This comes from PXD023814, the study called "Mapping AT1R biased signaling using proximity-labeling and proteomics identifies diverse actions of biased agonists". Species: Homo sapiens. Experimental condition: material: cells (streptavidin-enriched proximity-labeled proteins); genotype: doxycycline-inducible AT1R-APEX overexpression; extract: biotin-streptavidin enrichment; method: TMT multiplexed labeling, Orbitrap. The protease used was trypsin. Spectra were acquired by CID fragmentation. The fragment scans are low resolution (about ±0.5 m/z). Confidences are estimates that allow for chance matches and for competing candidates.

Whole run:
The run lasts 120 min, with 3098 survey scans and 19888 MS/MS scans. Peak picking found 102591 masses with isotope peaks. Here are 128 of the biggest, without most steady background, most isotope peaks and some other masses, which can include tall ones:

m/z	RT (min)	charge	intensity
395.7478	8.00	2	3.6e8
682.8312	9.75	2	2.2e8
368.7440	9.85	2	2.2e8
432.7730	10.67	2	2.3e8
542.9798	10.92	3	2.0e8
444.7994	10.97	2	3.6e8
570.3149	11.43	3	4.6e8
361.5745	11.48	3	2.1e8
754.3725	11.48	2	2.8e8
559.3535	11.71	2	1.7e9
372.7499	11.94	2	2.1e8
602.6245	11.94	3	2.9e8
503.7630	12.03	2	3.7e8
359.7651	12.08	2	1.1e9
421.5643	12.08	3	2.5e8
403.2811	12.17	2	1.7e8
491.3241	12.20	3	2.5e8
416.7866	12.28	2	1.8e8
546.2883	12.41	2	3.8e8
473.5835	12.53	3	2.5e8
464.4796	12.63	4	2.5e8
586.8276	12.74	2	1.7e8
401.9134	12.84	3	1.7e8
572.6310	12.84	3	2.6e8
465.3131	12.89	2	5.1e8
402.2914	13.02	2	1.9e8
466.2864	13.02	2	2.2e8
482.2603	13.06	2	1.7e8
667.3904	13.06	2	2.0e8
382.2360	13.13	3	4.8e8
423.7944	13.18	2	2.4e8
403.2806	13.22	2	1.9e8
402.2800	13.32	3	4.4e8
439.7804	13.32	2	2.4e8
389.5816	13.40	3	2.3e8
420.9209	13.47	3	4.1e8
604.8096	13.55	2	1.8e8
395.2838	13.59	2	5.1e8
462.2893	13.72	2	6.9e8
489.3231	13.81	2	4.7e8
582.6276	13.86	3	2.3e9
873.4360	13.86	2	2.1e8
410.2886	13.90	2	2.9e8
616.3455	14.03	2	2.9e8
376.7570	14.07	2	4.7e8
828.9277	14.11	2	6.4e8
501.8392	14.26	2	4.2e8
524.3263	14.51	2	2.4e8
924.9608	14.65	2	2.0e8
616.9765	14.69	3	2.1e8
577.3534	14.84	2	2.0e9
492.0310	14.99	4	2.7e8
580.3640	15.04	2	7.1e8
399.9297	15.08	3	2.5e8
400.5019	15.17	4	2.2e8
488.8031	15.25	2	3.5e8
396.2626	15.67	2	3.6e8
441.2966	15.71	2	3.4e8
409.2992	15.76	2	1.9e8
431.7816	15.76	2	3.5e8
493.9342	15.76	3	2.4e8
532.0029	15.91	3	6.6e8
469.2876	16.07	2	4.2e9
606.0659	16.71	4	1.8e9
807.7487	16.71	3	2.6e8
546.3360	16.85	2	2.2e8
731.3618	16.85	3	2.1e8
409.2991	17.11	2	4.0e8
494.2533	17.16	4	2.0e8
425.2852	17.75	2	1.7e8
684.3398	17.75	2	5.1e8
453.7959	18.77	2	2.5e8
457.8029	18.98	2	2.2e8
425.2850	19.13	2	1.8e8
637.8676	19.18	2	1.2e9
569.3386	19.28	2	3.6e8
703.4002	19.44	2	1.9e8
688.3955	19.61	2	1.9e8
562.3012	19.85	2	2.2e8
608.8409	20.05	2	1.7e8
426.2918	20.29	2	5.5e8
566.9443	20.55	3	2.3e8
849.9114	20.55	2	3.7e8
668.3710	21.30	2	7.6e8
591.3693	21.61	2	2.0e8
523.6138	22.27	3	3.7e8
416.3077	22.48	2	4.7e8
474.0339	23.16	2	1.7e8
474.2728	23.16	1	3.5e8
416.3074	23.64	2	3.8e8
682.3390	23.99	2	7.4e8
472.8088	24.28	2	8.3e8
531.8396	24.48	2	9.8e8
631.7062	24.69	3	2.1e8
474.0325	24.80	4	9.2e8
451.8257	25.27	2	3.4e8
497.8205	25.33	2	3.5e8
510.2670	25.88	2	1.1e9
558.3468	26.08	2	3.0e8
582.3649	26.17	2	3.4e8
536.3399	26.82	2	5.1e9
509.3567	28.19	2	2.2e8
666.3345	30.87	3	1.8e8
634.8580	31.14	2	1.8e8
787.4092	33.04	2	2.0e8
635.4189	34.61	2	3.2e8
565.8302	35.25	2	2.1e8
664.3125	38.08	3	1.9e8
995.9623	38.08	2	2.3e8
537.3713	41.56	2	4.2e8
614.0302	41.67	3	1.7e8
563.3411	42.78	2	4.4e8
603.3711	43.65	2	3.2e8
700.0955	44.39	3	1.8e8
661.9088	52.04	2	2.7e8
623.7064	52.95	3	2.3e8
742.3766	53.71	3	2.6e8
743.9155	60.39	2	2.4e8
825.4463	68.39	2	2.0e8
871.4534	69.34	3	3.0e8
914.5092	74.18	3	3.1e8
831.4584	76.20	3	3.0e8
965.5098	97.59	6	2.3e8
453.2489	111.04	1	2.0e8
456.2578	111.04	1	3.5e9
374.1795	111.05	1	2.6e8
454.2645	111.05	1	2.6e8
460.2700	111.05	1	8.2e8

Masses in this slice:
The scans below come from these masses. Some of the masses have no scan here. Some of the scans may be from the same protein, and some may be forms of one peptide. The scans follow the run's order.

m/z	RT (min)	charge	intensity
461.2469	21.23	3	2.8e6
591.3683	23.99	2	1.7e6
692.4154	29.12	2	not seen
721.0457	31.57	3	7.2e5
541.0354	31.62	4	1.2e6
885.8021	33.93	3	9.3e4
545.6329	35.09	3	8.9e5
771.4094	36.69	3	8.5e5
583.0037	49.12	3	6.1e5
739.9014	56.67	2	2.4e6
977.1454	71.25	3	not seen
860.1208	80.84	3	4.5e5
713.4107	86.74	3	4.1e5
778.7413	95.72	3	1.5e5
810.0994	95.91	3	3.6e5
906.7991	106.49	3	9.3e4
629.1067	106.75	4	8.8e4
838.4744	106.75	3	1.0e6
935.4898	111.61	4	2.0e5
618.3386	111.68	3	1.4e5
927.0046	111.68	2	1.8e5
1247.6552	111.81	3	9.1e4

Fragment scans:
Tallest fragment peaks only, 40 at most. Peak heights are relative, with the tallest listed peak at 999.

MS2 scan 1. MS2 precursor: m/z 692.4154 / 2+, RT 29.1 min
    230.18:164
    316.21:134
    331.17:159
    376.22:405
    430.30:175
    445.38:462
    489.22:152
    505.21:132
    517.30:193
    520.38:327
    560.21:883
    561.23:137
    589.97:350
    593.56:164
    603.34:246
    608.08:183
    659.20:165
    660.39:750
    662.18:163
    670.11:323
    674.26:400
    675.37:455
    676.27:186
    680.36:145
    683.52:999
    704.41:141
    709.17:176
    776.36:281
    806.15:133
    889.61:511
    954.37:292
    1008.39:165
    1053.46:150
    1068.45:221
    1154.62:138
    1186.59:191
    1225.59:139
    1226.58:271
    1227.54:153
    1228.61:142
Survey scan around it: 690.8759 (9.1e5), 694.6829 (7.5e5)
What each peak is:
parent-H2O++: 683.52
y1: 376.22
y6: 954.37
y3: 603.34
b3: 517.30
b2: 430.30
b7: 1008.39
b1: 331.17
y2 or a3: 489.22
y7: 1053.46
b4: 680.36
y4: 704.41
Potential peptides: {"(+229.16)-TVSYTNLK(+229.16)": "confident"}
From: Discoidin domain-containing receptor 2 (DDR2, Q16832)

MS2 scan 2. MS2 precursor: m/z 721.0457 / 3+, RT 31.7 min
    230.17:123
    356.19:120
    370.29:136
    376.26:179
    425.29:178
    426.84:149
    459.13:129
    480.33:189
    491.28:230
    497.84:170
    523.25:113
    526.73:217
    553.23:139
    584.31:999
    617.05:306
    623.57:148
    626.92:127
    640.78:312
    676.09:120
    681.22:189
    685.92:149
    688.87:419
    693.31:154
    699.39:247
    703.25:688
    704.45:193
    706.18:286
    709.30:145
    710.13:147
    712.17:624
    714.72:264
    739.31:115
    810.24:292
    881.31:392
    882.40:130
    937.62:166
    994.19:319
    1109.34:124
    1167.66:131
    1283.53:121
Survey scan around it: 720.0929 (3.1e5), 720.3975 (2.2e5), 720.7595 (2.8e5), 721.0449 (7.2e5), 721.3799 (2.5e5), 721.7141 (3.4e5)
What each peak is:
b9++: 584.31
y12++: 712.17
y7: 881.31
b16++ or y8: 994.19
b10++: 640.78
y6: 810.24
b7++: 491.28
b8++: 526.73
y5: 681.22
y3: 425.29
y8++: 497.84
b15++: 937.62
b6++: 426.84
y4: 553.23
b5++: 370.29
b9: 1167.66
y7 isotope: 882.40
y9: 1109.34
b11++: 676.09
b5: 739.31
b3: 523.25
Potential peptides: {"(+229.16)-GHVSELEADLAEQQHLR": "confident"}
From: Huntingtin-interacting protein 1 (HIP1, O00291)

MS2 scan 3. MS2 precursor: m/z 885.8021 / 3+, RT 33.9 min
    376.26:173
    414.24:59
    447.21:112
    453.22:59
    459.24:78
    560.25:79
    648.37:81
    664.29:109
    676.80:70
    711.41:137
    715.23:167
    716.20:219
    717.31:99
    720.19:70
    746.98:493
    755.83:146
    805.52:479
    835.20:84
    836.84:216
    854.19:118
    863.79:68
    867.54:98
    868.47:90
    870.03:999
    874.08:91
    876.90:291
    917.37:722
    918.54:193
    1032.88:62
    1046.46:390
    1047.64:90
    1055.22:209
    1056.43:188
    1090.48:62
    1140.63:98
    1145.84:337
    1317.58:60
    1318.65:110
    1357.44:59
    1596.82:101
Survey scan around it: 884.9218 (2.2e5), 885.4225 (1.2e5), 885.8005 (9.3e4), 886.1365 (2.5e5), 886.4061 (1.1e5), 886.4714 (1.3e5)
What each peak is:
b14++: 870.03
y6: 917.37
b12-H2O++: 746.98
b13++: 805.52
y7: 1046.46
y8: 1145.84
y1: 376.26
y4-H2O: 715.23
b12++: 755.83
b11-H2O++: 711.41
b19++: 1140.63
y7 isotope: 1047.64
b9++: 648.37
y6++: 459.24
b10++: 676.80
b11++: 720.19
a2: 453.22
Potential peptides: {"(+229.16)-HNQIITEETGSAVEPSDEIK(+229.16)": "fairly confident"}
From: DENN domain-containing protein 4C (DENND4C, Q5VZ89)

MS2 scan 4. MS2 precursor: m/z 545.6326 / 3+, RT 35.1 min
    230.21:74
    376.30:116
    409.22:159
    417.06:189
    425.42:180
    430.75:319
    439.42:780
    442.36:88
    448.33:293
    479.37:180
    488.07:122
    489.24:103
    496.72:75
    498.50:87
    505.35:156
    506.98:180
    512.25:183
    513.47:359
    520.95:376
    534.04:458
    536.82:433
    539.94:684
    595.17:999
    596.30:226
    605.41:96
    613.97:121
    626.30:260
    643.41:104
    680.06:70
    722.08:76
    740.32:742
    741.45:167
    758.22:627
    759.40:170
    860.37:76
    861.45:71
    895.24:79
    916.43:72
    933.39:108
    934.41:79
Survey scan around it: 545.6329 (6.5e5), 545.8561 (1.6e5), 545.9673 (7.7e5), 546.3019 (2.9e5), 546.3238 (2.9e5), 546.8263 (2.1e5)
What each peak is:
y5: 595.17
b6++: 439.42
b5: 740.32
y6: 758.22
b7++: 520.95
y7++: 448.33
b4: 626.30
y5 isotope: 596.30
b7-NH3++ or b7-H2O++: 512.25
y6 isotope: 759.40
b5 isotope: 741.45
y3: 409.22
y8++: 505.35
b9++: 613.97
b2: 442.36
y7: 895.24
b6-NH3: 860.37
Potential peptides: {"(+229.16)-VIAINHYGESFR": "confident"}
From: Cell adhesion molecule-related/down-regulated by oncogenes (CDON, Q4KMG0)

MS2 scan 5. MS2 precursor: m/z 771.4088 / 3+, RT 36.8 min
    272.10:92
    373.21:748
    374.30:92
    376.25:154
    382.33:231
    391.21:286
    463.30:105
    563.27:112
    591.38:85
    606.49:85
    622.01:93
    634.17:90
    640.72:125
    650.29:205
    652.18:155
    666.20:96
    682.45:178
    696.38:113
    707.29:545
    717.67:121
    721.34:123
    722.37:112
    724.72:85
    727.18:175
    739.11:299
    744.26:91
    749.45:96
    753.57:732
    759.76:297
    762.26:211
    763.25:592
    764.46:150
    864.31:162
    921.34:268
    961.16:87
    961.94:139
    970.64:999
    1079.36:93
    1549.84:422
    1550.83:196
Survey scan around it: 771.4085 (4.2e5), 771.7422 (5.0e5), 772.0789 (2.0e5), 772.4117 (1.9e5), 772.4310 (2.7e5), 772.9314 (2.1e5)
What each peak is:
b17++: 970.64
y3: 373.21
y7: 763.25
b13: 1549.84
b7: 921.34
y7++: 382.33
b4: 650.29
b13 isotope: 1550.83
y8: 864.31
y13++: 696.38
b3: 563.27
y6: 666.20
y3 isotope: 374.30
y2: 272.10
b12++: 724.72
Potential peptides: {"(+229.16)-FSVSPSSPSSQQTPPPVTPR": "fairly confident"}
From: Dedicator of cytokinesis protein 1 (DOCK1, Q14185)

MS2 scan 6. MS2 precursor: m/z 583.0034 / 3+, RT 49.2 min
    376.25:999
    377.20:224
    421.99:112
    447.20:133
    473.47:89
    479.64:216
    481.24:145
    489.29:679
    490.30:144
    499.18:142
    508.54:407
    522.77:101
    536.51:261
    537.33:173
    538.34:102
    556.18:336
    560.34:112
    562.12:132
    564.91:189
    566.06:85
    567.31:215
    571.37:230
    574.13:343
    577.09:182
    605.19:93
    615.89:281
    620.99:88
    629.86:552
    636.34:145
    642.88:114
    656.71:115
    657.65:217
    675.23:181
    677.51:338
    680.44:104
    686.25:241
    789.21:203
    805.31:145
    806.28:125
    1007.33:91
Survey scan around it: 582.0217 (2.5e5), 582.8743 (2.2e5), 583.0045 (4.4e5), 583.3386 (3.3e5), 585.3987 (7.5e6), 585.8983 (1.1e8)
What each peak is:
y1: 376.25
y2: 489.29
b8++: 629.86
b9-H2O++: 677.51
b9++: 686.25
y1 isotope: 377.20
b6++: 479.64
b3: 567.31
parent-H2O+++: 577.09
y2 isotope: 490.30
b4: 680.44
b8-H2O++: 620.99
Potential peptides: {"(+229.16)-TVHLYDNWIK(+229.16)": "confident"}
From: Very long chain fatty acid elongase 7 (ELOVL7, A1L3X0)

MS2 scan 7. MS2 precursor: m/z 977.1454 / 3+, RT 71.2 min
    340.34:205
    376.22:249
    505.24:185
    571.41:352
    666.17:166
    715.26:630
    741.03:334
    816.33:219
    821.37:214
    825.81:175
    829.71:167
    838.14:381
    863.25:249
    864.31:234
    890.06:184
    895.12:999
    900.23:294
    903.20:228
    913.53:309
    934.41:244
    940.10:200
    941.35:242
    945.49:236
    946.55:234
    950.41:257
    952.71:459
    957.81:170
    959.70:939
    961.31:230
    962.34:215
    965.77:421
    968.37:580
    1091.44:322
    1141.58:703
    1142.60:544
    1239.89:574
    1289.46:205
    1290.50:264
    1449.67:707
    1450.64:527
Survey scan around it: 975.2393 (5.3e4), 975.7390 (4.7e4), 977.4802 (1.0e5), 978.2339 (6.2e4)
What each peak is:
b14++: 895.12
b11: 1449.67
y8: 1141.58
y8 isotope: 1142.60
b11 isotope: 1450.64
b13++: 838.14
y8++: 571.41
y11++: 741.03
y1: 376.22
b15-H2O++: 934.41
y6: 945.49
y5: 816.33
y12++: 821.37
b10: 1289.46
Potential peptides: {"(+229.16)-LDSEEGDGAWC(+57.02)PEIPVEPDDLK(+229.16)": "fairly confident"}
From: Discoidin domain-containing receptor 2 (DDR2, Q16832)

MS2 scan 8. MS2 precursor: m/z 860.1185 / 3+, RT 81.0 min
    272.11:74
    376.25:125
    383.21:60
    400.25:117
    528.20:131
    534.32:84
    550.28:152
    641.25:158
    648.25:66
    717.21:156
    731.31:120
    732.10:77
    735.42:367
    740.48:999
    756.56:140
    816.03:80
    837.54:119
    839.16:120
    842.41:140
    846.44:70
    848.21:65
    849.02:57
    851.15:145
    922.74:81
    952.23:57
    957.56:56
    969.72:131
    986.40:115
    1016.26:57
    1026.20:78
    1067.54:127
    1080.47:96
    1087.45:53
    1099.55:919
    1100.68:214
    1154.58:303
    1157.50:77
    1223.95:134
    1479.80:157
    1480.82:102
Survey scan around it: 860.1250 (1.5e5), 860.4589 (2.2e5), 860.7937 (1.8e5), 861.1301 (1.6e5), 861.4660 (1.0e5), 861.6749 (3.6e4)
What each peak is:
y6 or y13++: 740.48
b8: 1099.55
b4: 735.42
y10: 1154.58
b8 isotope: 1100.68
y5: 641.25
y13: 1479.80
b4-H2O: 717.21
b8++: 550.28
b12++: 756.56
b16++: 969.72
y4: 528.20
y9: 1067.54
y13-H2O++: 731.31
y3: 400.25
b7: 986.40
y13 isotope: 1480.82
y9++: 534.32
y17++: 922.74
b17++: 1026.20
y2: 272.11
b14-H2O++: 846.44
b3: 648.25
y3-NH3: 383.21
Potential peptides: {"(+229.16)-TMWSPPGIPLDSPTEVLQQPR": "fairly confident"}
From: Cell adhesion molecule-related/down-regulated by oncogenes (CDON, Q4KMG0)

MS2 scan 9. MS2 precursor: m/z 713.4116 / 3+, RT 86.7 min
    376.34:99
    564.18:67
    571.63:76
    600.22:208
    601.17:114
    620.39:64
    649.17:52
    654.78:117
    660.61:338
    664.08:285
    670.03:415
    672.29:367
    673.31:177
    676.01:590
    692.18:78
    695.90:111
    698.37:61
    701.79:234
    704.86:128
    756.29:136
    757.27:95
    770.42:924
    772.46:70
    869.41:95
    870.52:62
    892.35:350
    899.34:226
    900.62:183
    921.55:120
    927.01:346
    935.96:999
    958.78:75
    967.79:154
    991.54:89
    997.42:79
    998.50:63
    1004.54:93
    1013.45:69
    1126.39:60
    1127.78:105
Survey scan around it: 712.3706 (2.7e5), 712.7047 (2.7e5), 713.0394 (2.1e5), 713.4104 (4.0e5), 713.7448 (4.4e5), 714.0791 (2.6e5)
What each peak is:
b14++: 935.96
b11++: 770.42
b15+++: 670.03
b4: 672.29
b13++: 892.35
b6: 899.34
y5: 600.22
b4 isotope: 673.31
y6: 756.29
y9+++: 376.34
y7: 869.41
b15++: 1004.54
y8: 997.42
y10++: 620.39
y8 isotope: 998.50
y7 isotope: 870.52
y9: 1126.39
Potential peptides: {"(+229.16)-ISLEVQLEQLRPFSHL": "confident"}
From: RalBP1-associated Eps domain-containing protein 1 (REPS1, Q96D71)

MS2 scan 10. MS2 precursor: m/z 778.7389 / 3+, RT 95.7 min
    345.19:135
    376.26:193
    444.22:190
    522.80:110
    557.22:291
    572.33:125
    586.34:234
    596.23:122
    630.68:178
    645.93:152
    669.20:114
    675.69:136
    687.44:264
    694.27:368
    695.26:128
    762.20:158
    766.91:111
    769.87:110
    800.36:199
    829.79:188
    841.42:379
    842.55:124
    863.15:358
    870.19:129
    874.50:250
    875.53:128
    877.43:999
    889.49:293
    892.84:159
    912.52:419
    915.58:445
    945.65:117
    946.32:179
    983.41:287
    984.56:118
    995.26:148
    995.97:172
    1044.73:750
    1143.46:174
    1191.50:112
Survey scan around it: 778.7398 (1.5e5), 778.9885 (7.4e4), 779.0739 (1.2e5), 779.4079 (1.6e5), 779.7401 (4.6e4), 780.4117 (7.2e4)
What each peak is:
b17++ or b8: 1044.73
b7: 915.58
y8: 912.52
y7: 841.42
y6: 694.27
b14++: 889.49
y5: 557.22
y9: 983.41
b5: 687.44
b4: 586.34
b6: 800.36
y4: 444.22
b15++: 946.32
y10: 1143.46
y11++: 645.93
y18++ or b16++: 995.26
y3 or b1: 345.19
y6 isotope: 695.26
y10++: 572.33
y7 isotope: 842.55
b9++: 596.23
y9 isotope: 984.56
b9: 1191.50
Potential peptides: {"(+229.16)-DGALTLDEFC(+57.02)AAFHLVVAR": "confident"}
From: RalBP1-associated Eps domain-containing protein 1 (REPS1, Q96D71)

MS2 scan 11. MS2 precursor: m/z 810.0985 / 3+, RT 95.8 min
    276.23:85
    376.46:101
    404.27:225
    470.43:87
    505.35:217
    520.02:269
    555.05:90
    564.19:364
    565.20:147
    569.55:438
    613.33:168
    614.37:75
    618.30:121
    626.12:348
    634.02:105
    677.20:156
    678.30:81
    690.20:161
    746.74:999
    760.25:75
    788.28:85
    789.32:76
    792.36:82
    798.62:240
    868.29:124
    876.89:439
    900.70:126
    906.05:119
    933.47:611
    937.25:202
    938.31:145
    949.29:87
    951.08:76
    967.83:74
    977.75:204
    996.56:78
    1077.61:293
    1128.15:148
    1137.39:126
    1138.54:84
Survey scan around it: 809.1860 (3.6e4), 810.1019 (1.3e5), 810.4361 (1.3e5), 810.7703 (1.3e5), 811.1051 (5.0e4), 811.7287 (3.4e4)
What each peak is:
b12++: 746.74
b15++: 933.47
b14++: 876.89
b9++: 569.55
y5: 564.19
b10++: 626.12
y4: 404.27
y8: 937.25
b4: 613.33
b11++: 690.20
y6: 677.20
y5 isotope: 565.20
y8 isotope: 938.31
b9: 1137.39
y7-H2O: 788.28
y2: 276.23
b9 isotope: 1138.54
y6 isotope: 678.30
b4 isotope: 614.37
Potential peptides: {"(+229.16)-AAQLPNDVVLQIMELC(+57.02)GATR": "fairly confident"}
From: RalBP1-associated Eps domain-containing protein 1 (REPS1, Q96D71)

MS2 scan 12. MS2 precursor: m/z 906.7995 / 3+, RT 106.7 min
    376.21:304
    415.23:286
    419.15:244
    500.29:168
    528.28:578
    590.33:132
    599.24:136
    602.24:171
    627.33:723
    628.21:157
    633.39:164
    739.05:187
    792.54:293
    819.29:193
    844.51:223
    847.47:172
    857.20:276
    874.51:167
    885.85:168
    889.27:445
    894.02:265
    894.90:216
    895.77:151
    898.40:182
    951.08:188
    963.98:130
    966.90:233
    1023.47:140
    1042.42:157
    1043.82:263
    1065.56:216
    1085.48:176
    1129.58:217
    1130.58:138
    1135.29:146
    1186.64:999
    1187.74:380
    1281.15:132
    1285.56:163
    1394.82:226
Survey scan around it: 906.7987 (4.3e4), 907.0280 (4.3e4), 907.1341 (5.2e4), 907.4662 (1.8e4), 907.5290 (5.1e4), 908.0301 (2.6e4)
What each peak is:
y6: 792.54
y10+++: 415.23
b5: 844.51
y9: 1129.58
b10++: 739.05
b6-NH3 or b13-H2O++: 898.40
b16++: 1085.48
b3: 602.24
y8: 1042.42
y9 isotope: 1130.58
b14++: 963.98
Potential peptides: {"(+229.16)-QEDLEAC(+57.02)C(+57.02)QLLSHILEVLYR": "fairly confident"}
From: Dedicator of cytokinesis protein 1 (DOCK1, Q14185)

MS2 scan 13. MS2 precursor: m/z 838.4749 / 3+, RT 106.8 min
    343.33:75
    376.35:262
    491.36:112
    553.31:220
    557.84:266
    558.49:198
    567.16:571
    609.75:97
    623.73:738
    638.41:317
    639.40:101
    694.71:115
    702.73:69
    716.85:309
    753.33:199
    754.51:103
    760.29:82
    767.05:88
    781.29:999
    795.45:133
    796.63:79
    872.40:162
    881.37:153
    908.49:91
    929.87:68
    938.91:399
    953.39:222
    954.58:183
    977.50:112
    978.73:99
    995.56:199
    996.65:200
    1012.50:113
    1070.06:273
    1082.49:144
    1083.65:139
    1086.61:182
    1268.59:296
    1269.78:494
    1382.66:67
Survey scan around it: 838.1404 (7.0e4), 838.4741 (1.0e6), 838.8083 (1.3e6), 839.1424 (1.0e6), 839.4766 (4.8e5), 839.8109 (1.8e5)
What each peak is:
b11++: 781.29
b9++: 623.73
b8++: 567.16
b14++: 938.91
y3: 638.41
b10++: 716.85
y8: 1268.59
b16++: 1070.06
b8-H2O++: 557.84
y1: 376.35
y6: 953.39
b3: 553.31
y4: 753.33
b7: 995.56
b13-H2O++ or b13-NH3++: 872.40
b13++: 881.37
y7: 1082.49
b5: 795.45
b15++: 1012.50
y2: 491.36
b7-H2O: 977.50
y4 isotope: 754.51
y3 isotope: 639.40
b6: 908.49
y10++: 760.29
b5 isotope: 796.63
b1: 343.33
Potential peptides: {"(+229.16)-LPILELSHIWELSDFDK(+229.16)": "confident"}
From: RalBP1-associated Eps domain-containing protein 1 (REPS1, Q96D71)

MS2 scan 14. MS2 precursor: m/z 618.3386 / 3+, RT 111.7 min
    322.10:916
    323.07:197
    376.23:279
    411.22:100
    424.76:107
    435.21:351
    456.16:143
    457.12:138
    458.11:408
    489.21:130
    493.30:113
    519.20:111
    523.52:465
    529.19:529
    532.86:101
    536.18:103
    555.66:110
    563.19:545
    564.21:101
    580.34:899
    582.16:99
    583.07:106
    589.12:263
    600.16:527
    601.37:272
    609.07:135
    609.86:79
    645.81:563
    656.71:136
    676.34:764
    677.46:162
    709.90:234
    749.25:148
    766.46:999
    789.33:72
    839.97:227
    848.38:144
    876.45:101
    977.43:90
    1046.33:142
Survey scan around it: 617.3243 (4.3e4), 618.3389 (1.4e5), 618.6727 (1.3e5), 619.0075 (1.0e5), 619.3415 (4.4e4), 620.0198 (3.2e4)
What each peak is:
b12++: 766.46
y2: 322.10
b9-H2O++: 580.34
y5: 676.34
b10++: 645.81
y4: 563.19
y3: 435.21
b9++: 589.12
b11++: 709.90
b13++: 839.97
y5 isotope: 677.46
b5: 749.25
b6: 848.38
b7++: 489.21
b6++: 424.76
b8++: 532.86
y4 isotope: 564.21
y7: 876.45
b7: 977.43
y6: 789.33
Potential peptides: {"(+229.16)-GEADFVESLLQLFR": "confident"}
From: Dedicator of cytokinesis protein 1 (DOCK1, Q14185)

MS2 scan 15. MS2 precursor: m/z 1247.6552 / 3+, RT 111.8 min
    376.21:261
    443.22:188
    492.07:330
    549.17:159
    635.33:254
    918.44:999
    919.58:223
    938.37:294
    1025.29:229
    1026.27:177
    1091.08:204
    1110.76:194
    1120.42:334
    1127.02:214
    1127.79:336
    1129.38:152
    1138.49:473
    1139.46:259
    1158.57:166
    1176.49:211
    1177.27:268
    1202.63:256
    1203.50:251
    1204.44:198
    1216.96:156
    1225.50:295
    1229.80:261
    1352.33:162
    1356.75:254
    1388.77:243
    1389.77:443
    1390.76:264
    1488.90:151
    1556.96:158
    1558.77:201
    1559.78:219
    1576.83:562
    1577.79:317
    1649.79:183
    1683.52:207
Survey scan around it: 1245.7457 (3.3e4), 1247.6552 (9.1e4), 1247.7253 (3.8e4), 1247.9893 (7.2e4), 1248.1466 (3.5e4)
What each peak is:
b9: 1138.49
b9-H2O or y19-H2O++: 1120.42
b7: 938.37
y1: 376.21
b9 isotope: 1139.46
y9: 1202.63
y11: 1388.77
b8: 1025.29
y13 isotope: 1559.78
b19++: 1127.02
b20++: 1176.49
b18++: 1091.08
y13: 1558.77
b2: 443.22
b8 isotope: 1026.27
y19++: 1129.38
Potential peptides: {"(+229.16)-VNPPGIMSILDDVC(+57.02)ATMHAVGEGADQTLLQK(+229.16) picked at isotope +2": "fairly confident"}
From: Unconventional myosin-Ie (MYO1E, Q12965)

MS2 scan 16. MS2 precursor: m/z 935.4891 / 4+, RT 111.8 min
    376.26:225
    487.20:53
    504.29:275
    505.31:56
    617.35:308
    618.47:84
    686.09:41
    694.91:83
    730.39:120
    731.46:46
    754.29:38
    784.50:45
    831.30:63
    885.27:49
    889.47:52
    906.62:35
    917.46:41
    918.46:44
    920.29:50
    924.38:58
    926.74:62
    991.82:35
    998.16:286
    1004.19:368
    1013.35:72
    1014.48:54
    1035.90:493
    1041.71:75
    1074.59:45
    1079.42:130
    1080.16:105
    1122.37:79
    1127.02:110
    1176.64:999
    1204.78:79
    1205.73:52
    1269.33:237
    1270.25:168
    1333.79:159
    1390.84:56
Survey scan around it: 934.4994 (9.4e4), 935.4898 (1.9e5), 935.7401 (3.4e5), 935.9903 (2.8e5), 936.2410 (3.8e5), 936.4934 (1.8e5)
What each peak is:
y3: 617.35
y2: 504.29
b22++: 1269.33
y1: 376.26
y4: 730.39
b19++: 1127.02
y18++: 1080.16
y3 isotope: 618.47
y11++: 694.91
b21++: 1204.78
b25++: 1390.84
y2 isotope: 505.31
y2-NH3: 487.20
y4 isotope: 731.46
y7: 1074.59
b15++: 906.62
Potential peptides: {"(+229.16)-VNPPGIMSILDDVC(+57.02)ATMHAVGEGADQTLLQK(+229.16)": "fairly confident"}
From: Unconventional myosin-Ie (MYO1E, Q12965)

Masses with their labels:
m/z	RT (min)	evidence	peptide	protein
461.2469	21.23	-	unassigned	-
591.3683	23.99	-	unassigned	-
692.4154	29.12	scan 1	(+229.16)-TVSYTNLK(+229.16)	DDR2
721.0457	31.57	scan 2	(+229.16)-GHVSELEADLAEQQHLR	HIP1
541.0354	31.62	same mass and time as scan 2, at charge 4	(+229.16)-GHVSELEADLAEQQHLR	HIP1
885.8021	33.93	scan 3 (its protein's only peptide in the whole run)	(+229.16)-HNQIITEETGSAVEPSDEIK(+229.16)	DENND4C (rests on one peptide)
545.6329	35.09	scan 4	(+229.16)-VIAINHYGESFR	CDON
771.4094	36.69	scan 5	(+229.16)-FSVSPSSPSSQQTPPPVTPR	DOCK1
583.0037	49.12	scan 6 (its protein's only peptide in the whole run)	(+229.16)-TVHLYDNWIK(+229.16)	ELOVL7 (rests on one peptide)
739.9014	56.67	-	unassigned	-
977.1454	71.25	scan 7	(+229.16)-LDSEEGDGAWC(+57.02)PEIPVEPDDLK(+229.16)	DDR2
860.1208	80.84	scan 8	(+229.16)-TMWSPPGIPLDSPTEVLQQPR	CDON
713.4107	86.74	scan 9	(+229.16)-ISLEVQLEQLRPFSHL	REPS1
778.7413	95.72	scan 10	(+229.16)-DGALTLDEFC(+57.02)AAFHLVVAR	REPS1
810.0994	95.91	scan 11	(+229.16)-AAQLPNDVVLQIMELC(+57.02)GATR	REPS1
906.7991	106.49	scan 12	(+229.16)-QEDLEAC(+57.02)C(+57.02)QLLSHILEVLYR	DOCK1
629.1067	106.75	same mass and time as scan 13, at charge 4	(+229.16)-LPILELSHIWELSDFDK(+229.16)	REPS1
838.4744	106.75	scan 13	(+229.16)-LPILELSHIWELSDFDK(+229.16)	REPS1
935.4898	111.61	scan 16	(+229.16)-VNPPGIMSILDDVC(+57.02)ATMHAVGEGADQTLLQK(+229.16)	MYO1E
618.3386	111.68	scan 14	(+229.16)-GEADFVESLLQLFR	DOCK1
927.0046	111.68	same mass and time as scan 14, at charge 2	(+229.16)-GEADFVESLLQLFR	DOCK1
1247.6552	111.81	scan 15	(+229.16)-VNPPGIMSILDDVC(+57.02)ATMHAVGEGADQTLLQK(+229.16) picked at isotope +2	MYO1E

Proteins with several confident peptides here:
- Scans 1 and 7: 2 peptides of Discoidin domain-containing receptor 2 (DDR2, Q16832). These scans cover residues 63-84 and 681-688 of its 855 residues.
- Scans 4 and 8: 2 peptides of Cell adhesion molecule-related/down-regulated by oncogenes (CDON, Q4KMG0). These scans cover residues 795-806 and 1265-1285 of its 1287 residues.
- Scans 5, 12 and 14: 3 peptides of Dedicator of cytokinesis protein 1 (DOCK1, Q14185). These scans cover residues 764-777, 874-893 and 1755-1774 of its 1865 residues.
- Scans 9, 10, 11 and 13: 4 peptides of RalBP1-associated Eps domain-containing protein 1 (REPS1, Q96D71). These scans cover residues 41-60, 318-353 and 781-796 of its 796 residues.